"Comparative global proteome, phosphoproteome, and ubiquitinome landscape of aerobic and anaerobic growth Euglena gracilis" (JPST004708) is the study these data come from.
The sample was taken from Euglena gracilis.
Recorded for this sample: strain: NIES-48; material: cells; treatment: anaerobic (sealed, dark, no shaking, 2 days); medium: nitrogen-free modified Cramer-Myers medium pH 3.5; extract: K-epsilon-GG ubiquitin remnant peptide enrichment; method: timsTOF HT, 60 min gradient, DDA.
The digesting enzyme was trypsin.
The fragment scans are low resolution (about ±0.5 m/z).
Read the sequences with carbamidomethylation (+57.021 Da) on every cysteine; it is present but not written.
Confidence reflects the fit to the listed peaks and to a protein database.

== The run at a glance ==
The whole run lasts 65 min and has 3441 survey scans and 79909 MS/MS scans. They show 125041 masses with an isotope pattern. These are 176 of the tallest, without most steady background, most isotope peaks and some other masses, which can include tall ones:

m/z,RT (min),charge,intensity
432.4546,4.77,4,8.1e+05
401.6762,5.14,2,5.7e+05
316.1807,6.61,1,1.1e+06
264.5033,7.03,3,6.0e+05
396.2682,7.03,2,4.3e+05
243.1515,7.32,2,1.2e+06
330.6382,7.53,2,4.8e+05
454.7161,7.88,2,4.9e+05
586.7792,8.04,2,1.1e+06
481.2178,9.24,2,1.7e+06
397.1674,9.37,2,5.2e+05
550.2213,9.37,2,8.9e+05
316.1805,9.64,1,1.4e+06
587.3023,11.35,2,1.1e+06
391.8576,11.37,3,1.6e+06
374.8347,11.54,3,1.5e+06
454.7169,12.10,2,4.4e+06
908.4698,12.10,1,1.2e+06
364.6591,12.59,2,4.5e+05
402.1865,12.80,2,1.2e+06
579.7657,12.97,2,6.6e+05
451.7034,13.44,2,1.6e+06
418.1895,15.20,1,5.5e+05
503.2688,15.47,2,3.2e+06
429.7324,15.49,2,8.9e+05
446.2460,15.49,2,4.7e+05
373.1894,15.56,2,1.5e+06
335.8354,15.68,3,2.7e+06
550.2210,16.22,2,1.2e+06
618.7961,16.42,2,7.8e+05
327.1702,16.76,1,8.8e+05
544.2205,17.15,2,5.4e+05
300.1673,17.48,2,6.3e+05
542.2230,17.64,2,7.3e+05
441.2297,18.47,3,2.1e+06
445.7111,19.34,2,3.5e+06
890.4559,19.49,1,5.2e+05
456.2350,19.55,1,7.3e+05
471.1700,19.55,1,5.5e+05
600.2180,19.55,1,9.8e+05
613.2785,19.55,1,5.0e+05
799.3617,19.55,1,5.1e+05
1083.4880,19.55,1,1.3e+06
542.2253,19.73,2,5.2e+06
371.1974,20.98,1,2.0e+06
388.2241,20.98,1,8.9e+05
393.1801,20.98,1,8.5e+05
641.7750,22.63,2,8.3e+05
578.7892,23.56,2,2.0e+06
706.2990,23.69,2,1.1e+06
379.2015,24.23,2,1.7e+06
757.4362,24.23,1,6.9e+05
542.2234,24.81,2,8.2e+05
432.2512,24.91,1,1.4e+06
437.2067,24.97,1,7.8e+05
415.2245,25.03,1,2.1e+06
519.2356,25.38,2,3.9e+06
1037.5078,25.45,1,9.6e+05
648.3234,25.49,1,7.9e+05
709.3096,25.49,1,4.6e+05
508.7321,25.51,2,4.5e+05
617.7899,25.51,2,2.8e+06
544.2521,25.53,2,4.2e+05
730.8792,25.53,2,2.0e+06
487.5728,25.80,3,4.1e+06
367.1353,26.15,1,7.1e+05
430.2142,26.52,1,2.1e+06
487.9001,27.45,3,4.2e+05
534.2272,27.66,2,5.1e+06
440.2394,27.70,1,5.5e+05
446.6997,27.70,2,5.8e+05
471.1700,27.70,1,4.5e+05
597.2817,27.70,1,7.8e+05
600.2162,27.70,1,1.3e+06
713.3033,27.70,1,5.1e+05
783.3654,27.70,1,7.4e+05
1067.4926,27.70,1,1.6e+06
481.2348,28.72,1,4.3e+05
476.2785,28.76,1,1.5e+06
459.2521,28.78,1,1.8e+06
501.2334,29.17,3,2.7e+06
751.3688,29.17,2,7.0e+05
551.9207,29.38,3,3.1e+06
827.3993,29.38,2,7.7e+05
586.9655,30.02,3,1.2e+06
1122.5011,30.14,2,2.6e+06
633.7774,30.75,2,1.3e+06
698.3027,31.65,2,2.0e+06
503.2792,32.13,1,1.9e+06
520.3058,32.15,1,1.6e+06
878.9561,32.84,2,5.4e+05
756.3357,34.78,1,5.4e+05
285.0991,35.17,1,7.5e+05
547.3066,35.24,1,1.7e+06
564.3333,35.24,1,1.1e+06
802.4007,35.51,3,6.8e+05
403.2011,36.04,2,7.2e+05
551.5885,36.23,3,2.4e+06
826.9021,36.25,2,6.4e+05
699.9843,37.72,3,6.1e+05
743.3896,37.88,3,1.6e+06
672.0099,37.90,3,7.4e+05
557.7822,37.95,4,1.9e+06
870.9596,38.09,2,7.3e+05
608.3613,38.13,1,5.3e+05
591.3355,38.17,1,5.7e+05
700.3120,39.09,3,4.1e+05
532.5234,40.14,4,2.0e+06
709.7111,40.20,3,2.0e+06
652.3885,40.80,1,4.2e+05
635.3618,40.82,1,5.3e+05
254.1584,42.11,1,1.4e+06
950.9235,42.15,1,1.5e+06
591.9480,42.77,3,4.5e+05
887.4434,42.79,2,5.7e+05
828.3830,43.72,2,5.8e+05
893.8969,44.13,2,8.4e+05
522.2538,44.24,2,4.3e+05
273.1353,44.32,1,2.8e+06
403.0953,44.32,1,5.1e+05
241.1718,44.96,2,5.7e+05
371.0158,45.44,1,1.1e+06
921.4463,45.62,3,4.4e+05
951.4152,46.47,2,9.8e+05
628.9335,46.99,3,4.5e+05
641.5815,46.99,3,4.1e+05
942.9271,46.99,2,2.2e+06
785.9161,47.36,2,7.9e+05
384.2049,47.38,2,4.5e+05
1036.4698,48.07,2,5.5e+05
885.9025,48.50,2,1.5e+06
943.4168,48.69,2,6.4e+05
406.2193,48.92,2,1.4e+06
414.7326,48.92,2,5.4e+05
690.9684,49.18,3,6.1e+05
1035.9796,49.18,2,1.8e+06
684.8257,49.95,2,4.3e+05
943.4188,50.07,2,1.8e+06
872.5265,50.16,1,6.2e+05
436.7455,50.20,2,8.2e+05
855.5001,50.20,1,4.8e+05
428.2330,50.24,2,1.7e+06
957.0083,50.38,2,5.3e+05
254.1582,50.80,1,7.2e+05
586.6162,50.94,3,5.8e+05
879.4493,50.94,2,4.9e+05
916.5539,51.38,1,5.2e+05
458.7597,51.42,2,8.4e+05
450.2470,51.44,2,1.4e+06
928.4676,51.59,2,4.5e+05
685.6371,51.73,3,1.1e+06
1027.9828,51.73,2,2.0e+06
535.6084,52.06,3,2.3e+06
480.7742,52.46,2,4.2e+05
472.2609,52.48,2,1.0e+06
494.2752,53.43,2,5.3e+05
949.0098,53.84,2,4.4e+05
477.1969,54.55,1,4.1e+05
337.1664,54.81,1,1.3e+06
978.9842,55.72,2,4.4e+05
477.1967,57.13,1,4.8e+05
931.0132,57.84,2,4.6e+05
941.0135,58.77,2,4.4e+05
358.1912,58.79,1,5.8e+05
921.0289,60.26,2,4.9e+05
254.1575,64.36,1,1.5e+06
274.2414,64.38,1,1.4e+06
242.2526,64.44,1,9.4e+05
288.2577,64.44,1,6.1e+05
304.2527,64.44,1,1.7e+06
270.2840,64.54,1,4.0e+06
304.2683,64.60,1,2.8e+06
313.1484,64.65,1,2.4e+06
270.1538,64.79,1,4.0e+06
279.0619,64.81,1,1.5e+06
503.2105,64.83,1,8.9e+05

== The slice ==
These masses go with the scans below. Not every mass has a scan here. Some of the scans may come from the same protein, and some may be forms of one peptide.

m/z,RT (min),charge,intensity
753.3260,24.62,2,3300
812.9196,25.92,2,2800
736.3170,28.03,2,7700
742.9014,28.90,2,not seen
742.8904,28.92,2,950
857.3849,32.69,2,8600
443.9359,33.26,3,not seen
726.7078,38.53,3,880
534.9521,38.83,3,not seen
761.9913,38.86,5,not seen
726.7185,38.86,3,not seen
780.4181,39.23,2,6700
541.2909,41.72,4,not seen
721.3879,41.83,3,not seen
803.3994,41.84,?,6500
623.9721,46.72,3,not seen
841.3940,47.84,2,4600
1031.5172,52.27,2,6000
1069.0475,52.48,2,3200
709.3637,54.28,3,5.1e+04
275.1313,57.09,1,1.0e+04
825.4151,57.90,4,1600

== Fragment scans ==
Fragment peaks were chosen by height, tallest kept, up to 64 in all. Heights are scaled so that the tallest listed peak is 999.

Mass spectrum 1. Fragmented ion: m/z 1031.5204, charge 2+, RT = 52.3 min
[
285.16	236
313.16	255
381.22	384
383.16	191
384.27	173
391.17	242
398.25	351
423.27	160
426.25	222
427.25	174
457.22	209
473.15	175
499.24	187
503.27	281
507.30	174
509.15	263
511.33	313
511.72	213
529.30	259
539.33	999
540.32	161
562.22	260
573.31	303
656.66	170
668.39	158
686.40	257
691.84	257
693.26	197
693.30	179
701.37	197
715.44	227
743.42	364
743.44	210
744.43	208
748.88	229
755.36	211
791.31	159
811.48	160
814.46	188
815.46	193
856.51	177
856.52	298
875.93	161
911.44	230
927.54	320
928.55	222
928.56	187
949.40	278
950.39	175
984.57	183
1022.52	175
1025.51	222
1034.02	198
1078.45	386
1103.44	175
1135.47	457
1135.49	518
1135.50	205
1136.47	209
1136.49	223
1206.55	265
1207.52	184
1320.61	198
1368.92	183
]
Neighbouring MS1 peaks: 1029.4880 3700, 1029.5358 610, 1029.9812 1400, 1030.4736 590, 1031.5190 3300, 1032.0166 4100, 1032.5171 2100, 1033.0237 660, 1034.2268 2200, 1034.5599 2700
Peptide call: AGIALLFGLAGETNATGDDQK
How sure: confident, 99%
From: Fructose-1,6-bisphosphatase, cytosolic (EgFBPaseIII, A0A0U4MTX7, Euglena gracilis)
Fragment matches: 285.16 (a4), 313.16 (b4), 398.25 (a5), 426.25 (b5), 511.33 (a6), 539.33 (b6), 540.32 (b6 13C), 562.22 (y5), 668.39 (b7-H2O), 686.40 (b7), 715.44 (a8), 743.42 (b8), 856.52 (b9), 927.54 (b10), 928.55 (b10 13C), 949.40 (y9), 950.39 (y9 13C), 984.57 (b11), 1022.52 (precursor-H2O++), 1078.45 (y10), 1135.49 (y11), 1206.55 (y12), 1207.52 (y12 13C)

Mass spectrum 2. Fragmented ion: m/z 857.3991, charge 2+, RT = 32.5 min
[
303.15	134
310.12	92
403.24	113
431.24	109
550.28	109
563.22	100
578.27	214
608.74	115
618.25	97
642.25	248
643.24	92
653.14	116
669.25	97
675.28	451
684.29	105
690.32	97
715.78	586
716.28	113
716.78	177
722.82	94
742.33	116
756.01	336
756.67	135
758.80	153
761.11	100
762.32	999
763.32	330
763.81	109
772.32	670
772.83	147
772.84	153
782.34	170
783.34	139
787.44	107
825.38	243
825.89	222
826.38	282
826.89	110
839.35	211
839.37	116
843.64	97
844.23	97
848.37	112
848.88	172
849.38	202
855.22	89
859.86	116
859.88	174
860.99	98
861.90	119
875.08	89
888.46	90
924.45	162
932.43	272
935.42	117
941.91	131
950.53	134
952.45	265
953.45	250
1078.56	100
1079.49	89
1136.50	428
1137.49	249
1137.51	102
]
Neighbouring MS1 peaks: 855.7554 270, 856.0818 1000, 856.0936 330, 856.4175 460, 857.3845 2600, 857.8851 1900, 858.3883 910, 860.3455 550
Peptide call: GILFM(ox)GM(ox)GISGGEEGAR
How sure: confident, 99%
From: 6-phosphogluconate dehydrogenase, decarboxylating (gnd, B2NIV9, Euglena gracilis)
Fragment matches: 303.15 (y3), 403.24 (a4), 431.24 (b4), 550.28 (a5), 578.27 (b5), 618.25 (y6), 642.25 (y13++), 675.28 (y7), 715.78 (y14++), 762.32 (y8), 763.32 (y8 13C), 772.32 (y15++), 782.34 (b7), 839.35 (b8), 848.37 (precursor-H2O++), 932.43 (y10), 952.45 (b9), 1078.56 (b11-H2O), 1079.49 (y11), 1136.50 (y12), 1137.49 (y12 13C)

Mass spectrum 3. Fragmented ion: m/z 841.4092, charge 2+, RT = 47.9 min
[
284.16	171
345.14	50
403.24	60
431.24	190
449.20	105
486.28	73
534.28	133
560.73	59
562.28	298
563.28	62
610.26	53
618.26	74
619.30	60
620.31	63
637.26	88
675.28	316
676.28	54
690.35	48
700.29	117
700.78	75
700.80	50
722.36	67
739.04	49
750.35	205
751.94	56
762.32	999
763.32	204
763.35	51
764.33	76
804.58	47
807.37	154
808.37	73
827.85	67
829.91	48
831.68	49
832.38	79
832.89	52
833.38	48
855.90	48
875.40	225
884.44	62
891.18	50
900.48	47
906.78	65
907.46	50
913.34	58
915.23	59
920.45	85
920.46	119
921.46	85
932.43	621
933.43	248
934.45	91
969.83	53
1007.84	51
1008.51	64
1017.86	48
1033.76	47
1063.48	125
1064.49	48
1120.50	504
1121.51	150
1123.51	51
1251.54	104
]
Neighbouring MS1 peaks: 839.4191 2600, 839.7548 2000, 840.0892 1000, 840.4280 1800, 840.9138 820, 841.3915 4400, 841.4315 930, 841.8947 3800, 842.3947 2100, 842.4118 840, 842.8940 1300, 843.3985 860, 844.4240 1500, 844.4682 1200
Compared with scan 2, the neutral mass is about 31.98 Da lighter. The peaks in common include scan 2's b4, y6, y7, y8 and y10. Moved by the same mass, divided by the ion's charge: that scan's b7 to 750.35, b8 to 807.37, b9 to 920.46, y14++ to 700.29.
Peptide call: GILFMGMGISGGEEGAR
How sure: confident, 99%
From: 6-phosphogluconate dehydrogenase, decarboxylating (gnd, B2NIV9, Euglena gracilis)
Fragment matches: 284.16 (b3), 403.24 (a4), 431.24 (b4), 534.28 (a5), 560.73 (y12++), 562.28 (b5), 563.28 (b5 13C), 618.26 (y6), 619.30 (b6), 675.28 (y7), 676.28 (y7 13C), 700.29 (y14++), 722.36 (a7), 750.35 (b7), 762.32 (y8), 763.32 (y8 13C), 807.37 (b8), 808.37 (b8 13C), 832.38 (precursor-H2O++), 875.40 (y9), 920.46 (b9), 921.46 (b9 13C), 932.43 (y10), 933.43 (y10 13C), 1063.48 (y11), 1064.49 (b11), 1120.50 (y12), 1251.54 (y13)

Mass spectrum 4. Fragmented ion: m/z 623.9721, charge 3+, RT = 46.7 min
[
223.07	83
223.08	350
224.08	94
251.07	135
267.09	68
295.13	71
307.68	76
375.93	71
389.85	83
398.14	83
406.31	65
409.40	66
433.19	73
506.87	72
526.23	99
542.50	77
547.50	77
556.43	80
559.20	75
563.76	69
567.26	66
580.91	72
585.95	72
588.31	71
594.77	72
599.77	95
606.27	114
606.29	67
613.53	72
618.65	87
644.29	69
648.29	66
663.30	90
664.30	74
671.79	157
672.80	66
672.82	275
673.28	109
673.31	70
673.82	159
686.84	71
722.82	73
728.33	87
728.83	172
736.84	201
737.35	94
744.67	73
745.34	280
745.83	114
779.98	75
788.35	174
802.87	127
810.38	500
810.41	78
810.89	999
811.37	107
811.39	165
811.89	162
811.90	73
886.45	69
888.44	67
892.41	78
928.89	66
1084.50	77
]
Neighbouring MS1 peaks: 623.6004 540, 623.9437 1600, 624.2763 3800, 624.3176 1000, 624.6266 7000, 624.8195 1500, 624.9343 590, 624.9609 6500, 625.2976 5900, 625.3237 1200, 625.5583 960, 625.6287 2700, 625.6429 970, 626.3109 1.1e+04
Peptide call: SYFQFLSHINHSNYL
How sure: confident, 99%
From: Cytochrome c oxidase subunit 1 (CoI, Q34463, Euglena gracilis)
Fragment matches: 223.08 (a2), 251.07 (b2), 295.13 (y2), 398.14 (b3), 526.23 (b4), 599.77 (y10++), 672.82 (y11++), 673.28 (b5), 736.84 (y12++), 788.35 (b13++), 810.89 (y13++), 1084.50 (y9)

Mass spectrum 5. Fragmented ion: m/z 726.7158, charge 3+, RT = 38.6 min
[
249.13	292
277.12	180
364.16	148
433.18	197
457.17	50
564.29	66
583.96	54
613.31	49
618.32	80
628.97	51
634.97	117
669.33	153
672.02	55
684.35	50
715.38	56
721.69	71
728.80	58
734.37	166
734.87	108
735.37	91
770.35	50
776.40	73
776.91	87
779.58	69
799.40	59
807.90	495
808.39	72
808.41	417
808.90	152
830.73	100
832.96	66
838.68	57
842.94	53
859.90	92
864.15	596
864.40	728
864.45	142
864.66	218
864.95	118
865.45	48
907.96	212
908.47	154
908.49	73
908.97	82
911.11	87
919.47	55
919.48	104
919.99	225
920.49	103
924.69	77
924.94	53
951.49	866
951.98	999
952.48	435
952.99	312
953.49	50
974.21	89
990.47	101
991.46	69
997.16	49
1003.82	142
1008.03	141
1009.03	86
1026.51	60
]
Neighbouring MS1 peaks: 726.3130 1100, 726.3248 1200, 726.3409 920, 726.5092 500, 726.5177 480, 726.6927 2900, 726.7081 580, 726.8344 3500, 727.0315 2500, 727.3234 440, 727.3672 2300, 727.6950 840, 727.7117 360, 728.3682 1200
Peptide call: YLSSIFTLQVNDKPHLM(ox)R
How sure: confident, 99%
From: 60S large subunit ribosomal protein eL6 (A0A7L5NZW5, Euglena gracilis)
Fragment matches: 249.13 (a2), 277.12 (b2), 364.16 (b3), 433.18 (b4-H2O), 564.29 (b5), 618.32 (y10-H2O++), 634.97 (y16+++), 669.33 (y5), 734.37 (y12++), 807.90 (y13++), 864.40 (y14++), 907.96 (y15++), 919.99 (b16-H2O++), 951.98 (y16++), 1008.03 (y17++), 1026.51 (y8)

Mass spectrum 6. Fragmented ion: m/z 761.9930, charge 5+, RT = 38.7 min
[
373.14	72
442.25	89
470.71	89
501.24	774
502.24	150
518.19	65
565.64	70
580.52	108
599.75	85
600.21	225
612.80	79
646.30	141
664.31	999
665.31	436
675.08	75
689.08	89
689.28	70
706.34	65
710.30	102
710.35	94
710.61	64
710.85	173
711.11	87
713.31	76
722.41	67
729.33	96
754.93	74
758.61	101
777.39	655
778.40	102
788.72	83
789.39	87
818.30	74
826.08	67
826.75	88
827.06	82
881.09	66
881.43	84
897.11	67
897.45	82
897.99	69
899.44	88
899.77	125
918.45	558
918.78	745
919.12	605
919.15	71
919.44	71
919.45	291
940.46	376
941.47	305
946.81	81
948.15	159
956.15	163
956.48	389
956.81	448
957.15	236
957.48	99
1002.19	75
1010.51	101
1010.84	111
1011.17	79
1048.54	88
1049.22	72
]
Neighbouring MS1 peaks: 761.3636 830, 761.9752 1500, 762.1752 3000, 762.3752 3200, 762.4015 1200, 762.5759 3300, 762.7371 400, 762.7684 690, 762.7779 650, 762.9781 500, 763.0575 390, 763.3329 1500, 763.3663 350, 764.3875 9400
Peptide call: AGSKPYAARYVGSM(ox)VSDVHRTILYGGIYLYPADAK
How sure: fairly confident, 90%
From: Fructose-1,6-bisphosphatase, cytosolic (EgFBPaseIII, A0A0U4MTX7, Euglena gracilis)
Fragment matches: 470.71 (y8++), 501.24 (y5), 502.24 (y5 13C), 664.31 (y6), 665.31 (y6 13C), 729.33 (b8-NH3), 758.61 (precursor-H2O^5), 777.39 (y7), 778.40 (y7 13C), 788.72 (b22+++), 899.77 (b25+++), 918.78 (b26+++), 919.45 (b18-H2O++), 940.46 (y8), 956.48 (b27+++), 1010.84 (b28+++), 1048.54 (b10-NH3 or b29+++)

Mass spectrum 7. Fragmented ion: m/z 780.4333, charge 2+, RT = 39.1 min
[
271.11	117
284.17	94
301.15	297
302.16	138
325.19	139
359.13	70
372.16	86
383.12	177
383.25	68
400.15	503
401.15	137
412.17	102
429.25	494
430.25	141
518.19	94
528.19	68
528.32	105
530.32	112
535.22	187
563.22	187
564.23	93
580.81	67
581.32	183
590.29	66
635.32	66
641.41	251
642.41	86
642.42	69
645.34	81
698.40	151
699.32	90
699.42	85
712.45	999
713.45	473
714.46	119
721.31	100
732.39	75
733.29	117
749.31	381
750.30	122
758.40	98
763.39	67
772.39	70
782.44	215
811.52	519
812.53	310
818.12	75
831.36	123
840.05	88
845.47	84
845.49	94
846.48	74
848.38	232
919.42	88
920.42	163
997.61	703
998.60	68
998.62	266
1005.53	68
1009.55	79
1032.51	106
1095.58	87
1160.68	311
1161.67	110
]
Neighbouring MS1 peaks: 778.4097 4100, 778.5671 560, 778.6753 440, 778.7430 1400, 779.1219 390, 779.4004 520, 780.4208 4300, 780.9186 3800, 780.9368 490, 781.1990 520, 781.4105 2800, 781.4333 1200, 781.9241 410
Peptide call: GNVEYWVAIVKPGK
How sure: confident, 99%
From: Large ribosomal subunit protein uL16c (rpl16, P21512, Euglena gracilis)
Fragment matches: 271.11 (b3), 284.17 (y3-NH3), 301.15 (y3), 372.16 (a4), 383.12 (b4-NH3), 400.15 (b4), 401.15 (b4 13C), 429.25 (y4), 430.25 (y4 13C), 528.32 (y5), 535.22 (a5), 563.22 (b5), 564.23 (b5 13C), 580.81 (y10++), 641.41 (y6), 642.41 (y6 13C), 645.34 (y11++), 712.45 (y7), 713.45 (y7 13C), 721.31 (a6), 732.39 (b6-NH3), 749.31 (b6), 750.30 (b6 13C), 811.52 (y8), 812.53 (y8 13C), 831.36 (b7-NH3), 848.38 (b7), 919.42 (b8), 997.61 (y9), 998.60 (y9 13C), 1032.51 (b9), 1160.68 (y10), 1161.67 (y10 13C)

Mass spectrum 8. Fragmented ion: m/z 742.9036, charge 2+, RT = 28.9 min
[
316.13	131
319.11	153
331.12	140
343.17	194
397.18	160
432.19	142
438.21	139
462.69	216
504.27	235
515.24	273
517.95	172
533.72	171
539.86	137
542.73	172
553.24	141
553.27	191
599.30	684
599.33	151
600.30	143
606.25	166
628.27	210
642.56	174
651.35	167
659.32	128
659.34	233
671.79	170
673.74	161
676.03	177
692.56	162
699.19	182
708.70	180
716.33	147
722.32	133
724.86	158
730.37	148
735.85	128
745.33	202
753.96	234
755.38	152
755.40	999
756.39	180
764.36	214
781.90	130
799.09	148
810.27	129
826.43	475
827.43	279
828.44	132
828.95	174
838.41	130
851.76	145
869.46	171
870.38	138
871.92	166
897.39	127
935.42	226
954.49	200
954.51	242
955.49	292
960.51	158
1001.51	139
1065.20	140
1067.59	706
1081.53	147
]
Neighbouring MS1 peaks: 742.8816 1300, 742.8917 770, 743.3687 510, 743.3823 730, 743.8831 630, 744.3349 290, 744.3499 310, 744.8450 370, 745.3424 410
Peptide call: FGNVLQAGVGQAPAR
How sure: confident, 99%
From: Putative 3-ketoacyl-CoA thiolase (A0A0F7R290, Euglena gracilis)
Fragment matches: 319.11 (b3), 343.17 (y3), 397.18 (y4-NH3), 599.30 (y6), 659.34 (b6), 730.37 (b7), 755.40 (y8), 756.39 (y8 13C), 826.43 (y9), 827.43 (y9 13C), 869.46 (b9-NH3), 954.51 (y10), 1067.59 (y11)

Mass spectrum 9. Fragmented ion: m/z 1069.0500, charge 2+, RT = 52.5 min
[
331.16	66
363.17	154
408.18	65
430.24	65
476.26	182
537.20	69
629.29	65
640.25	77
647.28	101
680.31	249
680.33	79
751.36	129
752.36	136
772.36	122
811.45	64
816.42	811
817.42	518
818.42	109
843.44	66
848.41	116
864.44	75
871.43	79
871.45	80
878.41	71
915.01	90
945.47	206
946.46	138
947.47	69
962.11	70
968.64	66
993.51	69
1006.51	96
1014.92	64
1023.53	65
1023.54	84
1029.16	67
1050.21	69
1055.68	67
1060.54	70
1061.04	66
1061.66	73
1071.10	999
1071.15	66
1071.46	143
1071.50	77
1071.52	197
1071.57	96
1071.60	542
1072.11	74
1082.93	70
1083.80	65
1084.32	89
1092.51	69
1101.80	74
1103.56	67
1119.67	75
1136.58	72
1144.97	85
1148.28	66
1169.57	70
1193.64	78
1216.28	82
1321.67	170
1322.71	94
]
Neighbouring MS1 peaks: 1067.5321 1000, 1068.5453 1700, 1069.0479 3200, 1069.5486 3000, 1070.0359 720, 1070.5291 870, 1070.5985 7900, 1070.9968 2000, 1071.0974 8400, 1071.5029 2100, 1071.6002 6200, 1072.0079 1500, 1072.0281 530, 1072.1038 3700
Peptide call: VVFGNYALQSLEPGWITSR
How sure: fairly confident, 90%
From: Large ribosomal subunit protein uL16c (rpl16, P21512, Euglena gracilis)
Fragment matches: 363.17 (y3), 476.26 (y4), 680.31 (b6), 751.36 (b7), 816.42 (y7), 817.42 (y7 13C), 864.44 (b8), 945.47 (y8), 946.46 (y8 13C), 1061.66 (b10-H2O), 1321.67 (b12), 1322.71 (b12 13C)

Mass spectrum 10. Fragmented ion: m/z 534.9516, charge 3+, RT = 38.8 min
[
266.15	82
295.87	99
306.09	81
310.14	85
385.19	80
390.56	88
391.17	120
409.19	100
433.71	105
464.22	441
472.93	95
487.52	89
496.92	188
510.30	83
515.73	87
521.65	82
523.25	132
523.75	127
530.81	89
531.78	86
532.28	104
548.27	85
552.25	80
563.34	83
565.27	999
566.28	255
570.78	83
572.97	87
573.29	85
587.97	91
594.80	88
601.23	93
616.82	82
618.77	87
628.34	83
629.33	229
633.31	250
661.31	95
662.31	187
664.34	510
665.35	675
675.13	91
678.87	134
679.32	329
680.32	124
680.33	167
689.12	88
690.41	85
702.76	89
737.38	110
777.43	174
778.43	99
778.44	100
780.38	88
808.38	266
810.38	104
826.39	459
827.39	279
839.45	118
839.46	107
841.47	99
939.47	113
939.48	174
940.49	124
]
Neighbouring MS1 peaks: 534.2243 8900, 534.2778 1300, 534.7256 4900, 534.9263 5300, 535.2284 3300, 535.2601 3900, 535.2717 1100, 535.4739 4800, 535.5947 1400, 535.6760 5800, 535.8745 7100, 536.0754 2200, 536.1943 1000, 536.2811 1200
Peptide call: ELEHGIFLVTGPYK
How sure: confident, 99%
From: 60S large subunit ribosomal protein eL6 (A0A7L5NZW5, Euglena gracilis)
Fragment matches: 310.14 (y2), 464.22 (y4), 565.27 (y5), 661.31 (b6-H2O), 664.34 (y6), 679.32 (b6), 680.32 (b6 13C), 737.38 (y13++), 777.43 (y7), 778.43 (y7 13C), 808.38 (b7-H2O), 826.39 (b7), 827.39 (b7 13C), 939.48 (b8), 940.49 (b8 13C)

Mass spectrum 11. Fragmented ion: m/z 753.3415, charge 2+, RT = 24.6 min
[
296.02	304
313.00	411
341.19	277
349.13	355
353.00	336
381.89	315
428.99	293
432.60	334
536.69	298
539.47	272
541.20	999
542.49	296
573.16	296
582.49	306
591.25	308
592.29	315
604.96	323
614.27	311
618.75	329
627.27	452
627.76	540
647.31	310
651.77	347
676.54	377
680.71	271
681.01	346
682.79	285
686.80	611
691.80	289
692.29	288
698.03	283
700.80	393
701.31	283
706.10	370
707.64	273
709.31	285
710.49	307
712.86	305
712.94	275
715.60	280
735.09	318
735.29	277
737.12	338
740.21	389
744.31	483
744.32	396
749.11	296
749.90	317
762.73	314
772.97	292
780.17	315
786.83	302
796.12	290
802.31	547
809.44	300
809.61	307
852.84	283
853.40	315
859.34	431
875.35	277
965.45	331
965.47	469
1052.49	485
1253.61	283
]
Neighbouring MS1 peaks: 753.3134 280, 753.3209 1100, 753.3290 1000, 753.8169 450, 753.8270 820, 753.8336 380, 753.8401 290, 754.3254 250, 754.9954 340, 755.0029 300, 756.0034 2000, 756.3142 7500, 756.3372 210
Peptide call: none found

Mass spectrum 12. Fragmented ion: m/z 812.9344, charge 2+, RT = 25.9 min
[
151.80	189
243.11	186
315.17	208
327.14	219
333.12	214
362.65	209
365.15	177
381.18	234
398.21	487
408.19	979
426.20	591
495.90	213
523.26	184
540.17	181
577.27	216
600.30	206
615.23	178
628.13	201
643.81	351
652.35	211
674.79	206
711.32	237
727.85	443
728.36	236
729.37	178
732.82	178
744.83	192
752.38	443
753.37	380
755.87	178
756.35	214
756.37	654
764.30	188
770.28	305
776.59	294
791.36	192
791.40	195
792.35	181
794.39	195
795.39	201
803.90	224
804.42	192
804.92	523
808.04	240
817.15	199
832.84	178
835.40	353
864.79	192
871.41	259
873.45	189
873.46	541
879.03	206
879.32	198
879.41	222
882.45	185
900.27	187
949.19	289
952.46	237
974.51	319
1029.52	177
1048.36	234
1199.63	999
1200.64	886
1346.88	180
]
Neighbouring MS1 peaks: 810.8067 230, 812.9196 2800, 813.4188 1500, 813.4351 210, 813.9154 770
Peptide call: LGPASPQTPTVSSLNR
How sure: confident, 99%
From: Fructose-1,6-bisphosphatase, cytosolic (EgFBPaseIII, A0A0U4MTX7, Euglena gracilis)
Fragment matches: 398.21 (a5), 408.19 (b5-H2O), 426.20 (b5), 523.26 (b6), 600.30 (y11++), 643.81 (y12++), 727.85 (y14++), 752.38 (b8), 756.37 (y15++), 803.90 (precursor-H2O++), 804.92 (precursor-NH3++), 873.46 (y8), 974.51 (y9), 1199.63 (y11), 1200.64 (y11 13C)

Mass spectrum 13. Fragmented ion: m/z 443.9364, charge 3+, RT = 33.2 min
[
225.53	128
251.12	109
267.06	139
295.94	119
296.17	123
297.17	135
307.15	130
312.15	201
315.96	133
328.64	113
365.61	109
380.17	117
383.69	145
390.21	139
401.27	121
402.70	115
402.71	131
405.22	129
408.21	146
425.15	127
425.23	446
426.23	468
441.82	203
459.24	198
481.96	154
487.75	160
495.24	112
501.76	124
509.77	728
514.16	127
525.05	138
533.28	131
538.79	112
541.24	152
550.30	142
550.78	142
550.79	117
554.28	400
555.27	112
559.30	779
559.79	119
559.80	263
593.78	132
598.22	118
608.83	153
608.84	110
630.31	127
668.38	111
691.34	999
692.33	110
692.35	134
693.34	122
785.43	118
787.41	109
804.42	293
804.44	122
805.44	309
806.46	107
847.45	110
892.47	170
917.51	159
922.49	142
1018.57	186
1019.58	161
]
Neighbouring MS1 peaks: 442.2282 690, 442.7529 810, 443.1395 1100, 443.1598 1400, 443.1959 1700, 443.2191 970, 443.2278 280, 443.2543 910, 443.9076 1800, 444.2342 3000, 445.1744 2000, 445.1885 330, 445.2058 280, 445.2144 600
Peptide call: LVVTLLHELHR
How sure: confident, 99%
From: Putative 3-ketoacyl-CoA thiolase (A0A0F7R290, Euglena gracilis)
Fragment matches: 312.15 (y2), 402.71 (y6++), 408.21 (y3-NH3), 425.23 (y3), 459.24 (y7++), 509.77 (y8++ or b9++), 554.28 (y4), 555.27 (y4 13C), 559.30 (y9++), 608.83 (y10++), 691.34 (y5), 692.33 (y5 13C), 804.42 (y6), 917.51 (y7), 1018.57 (y8 or b9)

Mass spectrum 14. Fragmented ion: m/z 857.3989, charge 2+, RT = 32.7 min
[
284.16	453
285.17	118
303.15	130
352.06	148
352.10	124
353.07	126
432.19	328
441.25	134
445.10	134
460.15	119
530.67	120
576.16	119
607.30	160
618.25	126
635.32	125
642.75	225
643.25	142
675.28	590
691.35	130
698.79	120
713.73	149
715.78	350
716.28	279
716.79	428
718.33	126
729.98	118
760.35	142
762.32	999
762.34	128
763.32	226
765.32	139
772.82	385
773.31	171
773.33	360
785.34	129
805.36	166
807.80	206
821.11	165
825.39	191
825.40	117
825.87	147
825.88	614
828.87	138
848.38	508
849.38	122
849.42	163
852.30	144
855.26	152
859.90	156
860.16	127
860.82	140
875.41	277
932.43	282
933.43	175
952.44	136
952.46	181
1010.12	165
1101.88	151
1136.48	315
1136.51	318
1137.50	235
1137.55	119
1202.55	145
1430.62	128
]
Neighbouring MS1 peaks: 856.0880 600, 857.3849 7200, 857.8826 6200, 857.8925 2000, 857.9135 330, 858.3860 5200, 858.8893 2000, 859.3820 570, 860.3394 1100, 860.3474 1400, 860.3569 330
Same precursor as scan 2 and at about the same time. Recurring here: that scan's b9, y3, y6, y7, y8, y10, y12 and y14++.
Peptide call: GILFM(ox)GM(ox)GISGGEEGAR
How sure: confident, 99%
From: 6-phosphogluconate dehydrogenase, decarboxylating (gnd, B2NIV9, Euglena gracilis)
Fragment matches: 284.16 (b3), 303.15 (y3), 432.19 (y4), 607.30 (a6), 618.25 (y6), 635.32 (b6), 675.28 (y7), 715.78 (y14++), 762.32 (y8), 772.82 (y15++), 828.87 (y16++), 848.38 (precursor-H2O++), 875.41 (y9), 932.43 (y10), 933.43 (y10 13C), 952.46 (b9), 1136.51 (y12), 1137.50 (y12 13C), 1430.62 (y14)

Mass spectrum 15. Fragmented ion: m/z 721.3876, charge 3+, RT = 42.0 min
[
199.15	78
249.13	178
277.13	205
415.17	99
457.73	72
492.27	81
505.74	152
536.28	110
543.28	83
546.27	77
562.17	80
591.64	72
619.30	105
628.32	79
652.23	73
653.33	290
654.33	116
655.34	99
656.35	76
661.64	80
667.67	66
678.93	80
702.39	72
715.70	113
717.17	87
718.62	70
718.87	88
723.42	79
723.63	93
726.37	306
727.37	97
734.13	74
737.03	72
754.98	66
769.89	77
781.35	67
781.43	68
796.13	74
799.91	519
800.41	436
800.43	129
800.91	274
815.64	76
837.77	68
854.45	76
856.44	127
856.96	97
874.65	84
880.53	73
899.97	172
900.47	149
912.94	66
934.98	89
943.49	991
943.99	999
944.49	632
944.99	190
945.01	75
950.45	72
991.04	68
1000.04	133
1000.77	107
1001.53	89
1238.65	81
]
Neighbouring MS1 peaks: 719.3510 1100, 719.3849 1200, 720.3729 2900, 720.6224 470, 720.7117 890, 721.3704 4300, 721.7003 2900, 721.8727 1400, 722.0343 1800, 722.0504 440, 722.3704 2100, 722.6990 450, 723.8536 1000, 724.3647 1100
Against scan 5, this peptide measures about 15.98 Da lighter. The peaks in common include scan 5's b2. Moved by the same mass, divided by the ion's charge: scan 5's y5 to 653.33, y12++ to 726.37, y13++ to 799.91, y14++ to 856.44, y15++ to 899.97.
Peptide call: YLSSIFTLQVNDKPHLMR
How sure: confident, 99%
From: 60S large subunit ribosomal protein eL6 (A0A7L5NZW5, Euglena gracilis)
Fragment matches: 249.13 (a2), 277.13 (b2), 505.74 (y8++), 536.28 (a5), 619.30 (y10++), 653.33 (y5), 654.33 (y5 13C), 715.70 (precursor-H2O+++), 726.37 (y12++), 781.43 (y6), 799.91 (y13++), 856.44 (y14++), 899.97 (y15++), 943.99 (y16++), 991.04 (y17-H2O++), 1000.04 (y17++)

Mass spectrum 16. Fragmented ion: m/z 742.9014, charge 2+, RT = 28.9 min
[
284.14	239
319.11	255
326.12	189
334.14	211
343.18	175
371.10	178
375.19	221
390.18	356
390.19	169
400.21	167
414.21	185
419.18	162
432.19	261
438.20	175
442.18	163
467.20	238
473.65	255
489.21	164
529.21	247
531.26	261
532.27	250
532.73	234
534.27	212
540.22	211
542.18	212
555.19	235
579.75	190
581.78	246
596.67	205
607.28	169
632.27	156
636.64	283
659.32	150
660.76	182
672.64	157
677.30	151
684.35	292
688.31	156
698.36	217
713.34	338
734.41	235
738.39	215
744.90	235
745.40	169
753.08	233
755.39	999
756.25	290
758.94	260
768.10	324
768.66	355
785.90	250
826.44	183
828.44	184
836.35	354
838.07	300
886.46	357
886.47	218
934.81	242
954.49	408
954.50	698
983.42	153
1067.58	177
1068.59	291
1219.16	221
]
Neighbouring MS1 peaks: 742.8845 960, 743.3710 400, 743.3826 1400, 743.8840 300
Same precursor as scan 8 and at about the same time. Recurring here: that scan's b3, b6, y3, y8, y9, y10 and y11.
Peptide call: FGNVLQAGVGQAPAR
How sure: confident, 99%
From: Putative 3-ketoacyl-CoA thiolase (A0A0F7R290, Euglena gracilis)
Fragment matches: 319.11 (b3), 326.12 (y3-NH3), 343.18 (y3), 390.18 (a4), 400.21 (b4-H2O), 414.21 (y4), 531.26 (b5), 534.27 (y11++), 542.18 (y5), 659.32 (b6), 698.36 (y7), 713.34 (b7-NH3), 738.39 (y8-NH3), 755.39 (y8), 756.25 (y8 13C), 826.44 (y9), 886.46 (b9), 954.50 (y10), 1067.58 (y11)

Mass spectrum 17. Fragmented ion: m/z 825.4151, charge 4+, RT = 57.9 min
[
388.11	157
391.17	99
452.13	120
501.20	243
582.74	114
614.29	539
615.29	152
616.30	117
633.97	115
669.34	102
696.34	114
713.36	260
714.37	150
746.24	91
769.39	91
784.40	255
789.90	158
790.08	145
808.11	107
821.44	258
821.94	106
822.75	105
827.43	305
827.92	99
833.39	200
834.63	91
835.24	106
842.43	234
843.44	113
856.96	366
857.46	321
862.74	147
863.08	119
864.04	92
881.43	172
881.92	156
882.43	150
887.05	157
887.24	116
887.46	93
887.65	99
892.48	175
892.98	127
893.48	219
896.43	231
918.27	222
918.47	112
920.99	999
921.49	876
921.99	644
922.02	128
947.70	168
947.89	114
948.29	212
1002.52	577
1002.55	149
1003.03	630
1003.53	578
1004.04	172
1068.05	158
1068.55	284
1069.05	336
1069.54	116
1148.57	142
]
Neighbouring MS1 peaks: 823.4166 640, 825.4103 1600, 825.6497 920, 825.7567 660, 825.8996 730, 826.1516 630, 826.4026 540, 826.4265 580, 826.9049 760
Peptide call: TGNDLIVAGYCMYGAATELVITFKNQGVHR
How sure: fairly confident, 90%
From: Fructose-1,6-bisphosphatase, cytosolic (EgFBPaseIII, A0A0U4MTX7, Euglena gracilis)
Fragment matches: 388.11 (b4), 501.20 (b5), 614.29 (b6), 615.29 (b6 13C), 696.34 (b7-NH3), 713.36 (b7), 714.37 (b7 13C), 784.40 (b8), 856.96 (y15++), 892.48 (y16++), 920.99 (y17++), 1003.03 (y18++), 1068.05 (y19++), 1148.57 (y20++ or b22-H2O++)

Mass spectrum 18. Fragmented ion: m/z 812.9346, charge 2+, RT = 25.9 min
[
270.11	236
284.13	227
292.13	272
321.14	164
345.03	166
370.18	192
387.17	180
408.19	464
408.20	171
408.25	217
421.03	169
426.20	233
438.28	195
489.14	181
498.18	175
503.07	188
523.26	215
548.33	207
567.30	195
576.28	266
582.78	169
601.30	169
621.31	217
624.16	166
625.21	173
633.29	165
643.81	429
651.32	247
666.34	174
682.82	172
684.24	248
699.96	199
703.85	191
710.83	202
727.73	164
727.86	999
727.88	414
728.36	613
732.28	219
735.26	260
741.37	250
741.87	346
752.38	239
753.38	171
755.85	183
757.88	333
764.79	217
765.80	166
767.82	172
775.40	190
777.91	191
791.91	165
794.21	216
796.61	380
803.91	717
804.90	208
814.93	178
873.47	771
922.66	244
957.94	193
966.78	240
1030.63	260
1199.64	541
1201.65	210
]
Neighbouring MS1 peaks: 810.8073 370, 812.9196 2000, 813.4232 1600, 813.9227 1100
Same precursor as scan 12 and at about the same time. Recurring here: that scan's b5, b6, b8, y8, y11, y12++ and y14++.
Peptide call: LGPASPQTPTVSSLNR
How sure: confident, 99%
From: Fructose-1,6-bisphosphatase, cytosolic (EgFBPaseIII, A0A0U4MTX7, Euglena gracilis)
Fragment matches: 321.14 (b4-H2O), 408.19 (b5-H2O), 426.20 (b5), 489.14 (y4), 523.26 (b6), 576.28 (y5), 633.29 (b7-H2O), 643.81 (y12++), 651.32 (b7), 727.86 (y14++), 735.26 (b8-NH3), 752.38 (b8), 803.91 (precursor-H2O++), 873.47 (y8), 1199.64 (y11)

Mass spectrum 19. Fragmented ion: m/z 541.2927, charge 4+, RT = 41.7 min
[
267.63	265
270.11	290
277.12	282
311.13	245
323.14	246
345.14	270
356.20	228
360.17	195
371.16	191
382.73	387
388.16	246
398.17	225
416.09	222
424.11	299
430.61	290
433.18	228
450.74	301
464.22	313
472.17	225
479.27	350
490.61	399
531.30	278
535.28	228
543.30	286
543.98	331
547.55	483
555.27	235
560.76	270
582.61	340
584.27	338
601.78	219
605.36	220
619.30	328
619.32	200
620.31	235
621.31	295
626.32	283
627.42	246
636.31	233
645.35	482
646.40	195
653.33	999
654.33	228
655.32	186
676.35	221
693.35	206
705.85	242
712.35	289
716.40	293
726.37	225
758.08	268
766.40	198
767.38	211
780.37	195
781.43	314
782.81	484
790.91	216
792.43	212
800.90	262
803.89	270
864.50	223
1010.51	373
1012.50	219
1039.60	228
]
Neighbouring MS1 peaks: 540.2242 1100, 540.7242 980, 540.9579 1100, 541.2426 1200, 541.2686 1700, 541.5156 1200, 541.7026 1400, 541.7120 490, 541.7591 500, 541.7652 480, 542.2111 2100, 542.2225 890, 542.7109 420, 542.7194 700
The same neutral mass as scan 15, in a different charge state and at about the same time. The peaks in common include scan 15's b2, y5, y6, y10++ and y12++.
Peptide call: YLSSIFTLQVNDKPHLMR
How sure: confident, 99%
From: 60S large subunit ribosomal protein eL6 (A0A7L5NZW5, Euglena gracilis)
Fragment matches: 277.12 (b2), 433.18 (b4-H2O), 555.27 (y9++), 619.30 (y10++), 636.31 (y5-NH3), 653.33 (y5), 654.33 (y5 13C), 676.35 (y11++), 693.35 (b6-H2O), 726.37 (y12++), 781.43 (y6), 803.89 (b14++), 1010.51 (y8)

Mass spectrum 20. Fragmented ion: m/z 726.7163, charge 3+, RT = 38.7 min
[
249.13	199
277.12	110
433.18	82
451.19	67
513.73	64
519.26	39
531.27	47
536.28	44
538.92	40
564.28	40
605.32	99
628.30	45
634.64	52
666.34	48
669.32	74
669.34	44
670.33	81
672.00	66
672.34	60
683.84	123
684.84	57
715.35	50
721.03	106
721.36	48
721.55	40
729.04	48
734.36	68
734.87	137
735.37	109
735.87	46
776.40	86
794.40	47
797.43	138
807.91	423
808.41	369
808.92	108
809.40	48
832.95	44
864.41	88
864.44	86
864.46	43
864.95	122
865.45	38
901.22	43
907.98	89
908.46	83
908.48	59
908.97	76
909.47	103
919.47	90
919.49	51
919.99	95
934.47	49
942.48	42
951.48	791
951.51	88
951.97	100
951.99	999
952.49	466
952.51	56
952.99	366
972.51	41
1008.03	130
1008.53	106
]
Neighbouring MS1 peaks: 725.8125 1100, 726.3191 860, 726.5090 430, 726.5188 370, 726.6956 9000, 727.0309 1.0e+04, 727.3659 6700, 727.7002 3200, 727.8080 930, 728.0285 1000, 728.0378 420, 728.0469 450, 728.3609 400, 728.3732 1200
The same precursor as scan 5 and at about the same time. Shared peaks include that scan's b2, b5, y5, y12++, y13++, y15++, y16++ and y17++.
Peptide call: YLSSIFTLQVNDKPHLM(ox)R
How sure: confident, 99%
From: 60S large subunit ribosomal protein eL6 (A0A7L5NZW5, Euglena gracilis)
Fragment matches: 249.13 (a2), 277.12 (b2), 433.18 (b4-H2O), 451.19 (b4), 564.28 (b5), 669.32 (y5), 683.84 (y11++), 721.03 (precursor-H2O+++), 734.87 (y12++), 794.40 (b7-H2O), 797.43 (y6), 807.91 (y13++), 864.95 (y14++), 907.98 (y15++), 919.99 (b16-H2O++), 951.99 (y16++), 1008.03 (y17++)

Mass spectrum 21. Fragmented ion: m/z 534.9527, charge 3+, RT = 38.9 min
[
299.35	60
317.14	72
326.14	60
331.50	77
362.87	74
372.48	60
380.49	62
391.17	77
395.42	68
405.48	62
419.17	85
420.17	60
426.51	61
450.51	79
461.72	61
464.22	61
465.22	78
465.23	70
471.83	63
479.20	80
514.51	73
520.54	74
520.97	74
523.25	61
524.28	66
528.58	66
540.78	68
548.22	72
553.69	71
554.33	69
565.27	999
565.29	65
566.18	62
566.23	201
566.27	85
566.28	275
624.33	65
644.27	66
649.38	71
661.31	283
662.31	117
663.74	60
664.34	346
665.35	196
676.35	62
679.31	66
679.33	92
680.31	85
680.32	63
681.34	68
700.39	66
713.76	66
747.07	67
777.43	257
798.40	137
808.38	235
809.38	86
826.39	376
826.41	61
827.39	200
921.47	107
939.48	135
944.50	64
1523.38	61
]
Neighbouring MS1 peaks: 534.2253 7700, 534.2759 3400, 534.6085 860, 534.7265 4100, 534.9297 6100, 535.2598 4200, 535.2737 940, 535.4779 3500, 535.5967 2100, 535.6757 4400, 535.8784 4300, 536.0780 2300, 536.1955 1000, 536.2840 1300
The same precursor as scan 10 and at about the same time. Recurring here: that scan's b6, b7, b8, y4, y5, y6 and y7.
Peptide call: ELEHGIFLVTGPYK
How sure: confident, 99%
From: 60S large subunit ribosomal protein eL6 (A0A7L5NZW5, Euglena gracilis)
Fragment matches: 464.22 (y4), 565.27 (y5), 566.28 (b5), 661.31 (b6-H2O), 662.31 (b6-H2O 13C), 664.34 (y6), 665.35 (y6 13C), 679.33 (b6), 777.43 (y7), 798.40 (a7), 808.38 (b7-H2O), 809.38 (b7-H2O 13C), 826.39 (b7), 921.47 (b8-H2O), 939.48 (b8)

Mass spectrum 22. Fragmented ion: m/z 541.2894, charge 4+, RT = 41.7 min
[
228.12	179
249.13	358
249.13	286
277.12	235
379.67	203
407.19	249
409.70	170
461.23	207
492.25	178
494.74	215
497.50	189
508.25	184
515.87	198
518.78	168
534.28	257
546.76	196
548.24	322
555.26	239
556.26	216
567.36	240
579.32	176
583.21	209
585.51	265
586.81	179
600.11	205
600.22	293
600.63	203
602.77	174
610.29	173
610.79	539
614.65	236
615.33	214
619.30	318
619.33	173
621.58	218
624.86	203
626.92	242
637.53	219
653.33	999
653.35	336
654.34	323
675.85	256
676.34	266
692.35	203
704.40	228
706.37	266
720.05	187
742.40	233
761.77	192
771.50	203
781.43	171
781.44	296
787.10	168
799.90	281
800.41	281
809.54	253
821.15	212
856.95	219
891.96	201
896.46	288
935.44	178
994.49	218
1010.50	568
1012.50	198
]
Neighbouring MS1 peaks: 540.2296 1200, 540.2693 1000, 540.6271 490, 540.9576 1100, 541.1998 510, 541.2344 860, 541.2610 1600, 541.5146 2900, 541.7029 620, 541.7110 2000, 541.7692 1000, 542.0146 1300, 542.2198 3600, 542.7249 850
Same neutral mass as scan 15, at another charge and at about the same time. Recurring here: scan 15's b2, y5, y6, y10++ and y13++.
Peptide call: YLSSIFTLQVNDKPHLMR
How sure: confident, 99%
From: 60S large subunit ribosomal protein eL6 (A0A7L5NZW5, Euglena gracilis)
Fragment matches: 249.13 (a2), 277.12 (b2), 555.26 (y9++), 556.26 (y4), 619.30 (y10++), 653.33 (y5), 676.34 (y11++), 781.44 (y6), 799.90 (y13++), 856.95 (y14++), 896.46 (y7), 994.49 (b17++), 1010.50 (y8)

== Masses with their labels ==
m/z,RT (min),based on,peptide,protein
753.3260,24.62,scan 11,no label,-
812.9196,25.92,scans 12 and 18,LGPASPQTPTVSSLNR,EgFBPaseIII
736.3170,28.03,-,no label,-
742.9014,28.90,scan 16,FGNVLQAGVGQAPAR,Putative 3-ketoacyl-CoA thiolase (A0A0F7R290)
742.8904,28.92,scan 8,FGNVLQAGVGQAPAR,Putative 3-ketoacyl-CoA thiolase (A0A0F7R290)
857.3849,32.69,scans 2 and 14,GILFM(ox)GM(ox)GISGGEEGAR,gnd
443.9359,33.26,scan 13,LVVTLLHELHR,Putative 3-ketoacyl-CoA thiolase (A0A0F7R290)
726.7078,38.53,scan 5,YLSSIFTLQVNDKPHLM(ox)R,60S large subunit ribosomal protein eL6 (A0A7L5NZW5)
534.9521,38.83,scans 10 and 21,ELEHGIFLVTGPYK,60S large subunit ribosomal protein eL6 (A0A7L5NZW5)
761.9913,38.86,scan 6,AGSKPYAARYVGSM(ox)VSDVHRTILYGGIYLYPADAK,EgFBPaseIII
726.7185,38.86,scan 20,YLSSIFTLQVNDKPHLM(ox)R,60S large subunit ribosomal protein eL6 (A0A7L5NZW5)
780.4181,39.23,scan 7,GNVEYWVAIVKPGK,rpl16
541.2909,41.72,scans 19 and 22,YLSSIFTLQVNDKPHLMR,60S large subunit ribosomal protein eL6 (A0A7L5NZW5)
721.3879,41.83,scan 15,YLSSIFTLQVNDKPHLMR,60S large subunit ribosomal protein eL6 (A0A7L5NZW5)
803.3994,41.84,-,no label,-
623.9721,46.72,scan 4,SYFQFLSHINHSNYL,CoI
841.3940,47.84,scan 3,GILFMGMGISGGEEGAR,gnd
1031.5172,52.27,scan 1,AGIALLFGLAGETNATGDDQK,EgFBPaseIII
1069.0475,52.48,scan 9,VVFGNYALQSLEPGWITSR,rpl16
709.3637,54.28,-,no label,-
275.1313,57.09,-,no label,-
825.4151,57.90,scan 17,TGNDLIVAGYCMYGAATELVITFKNQGVHR,EgFBPaseIII

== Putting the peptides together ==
- Scans 1, 6, 12, 17 and 18: 4 peptides of Fructose-1,6-bisphosphatase, cytosolic (EgFBPaseIII, A0A0U4MTX7, Euglena gracilis). These scans cover residues 128-143, 190-210, 294-323 and 374-408 of its 482 residues.
- Scans 5, 10, 15, 19, 20, 21 and 22: 2 peptides of 60S large subunit ribosomal protein eL6 (A0A7L5NZW5, Euglena gracilis). These scans cover residues 35-48 and 177-194 of its 195 residues.
- Scans 7 and 9: 2 peptides of Large ribosomal subunit protein uL16c (rpl16, P21512, Euglena gracilis). These scans cover residues 27-45 and 88-101 of its 135 residues.
- Scans 8, 13 and 16: 2 peptides of Putative 3-ketoacyl-CoA thiolase (A0A0F7R290, Euglena gracilis). These scans cover residues 53-67 and 356-366 of its 392 residues.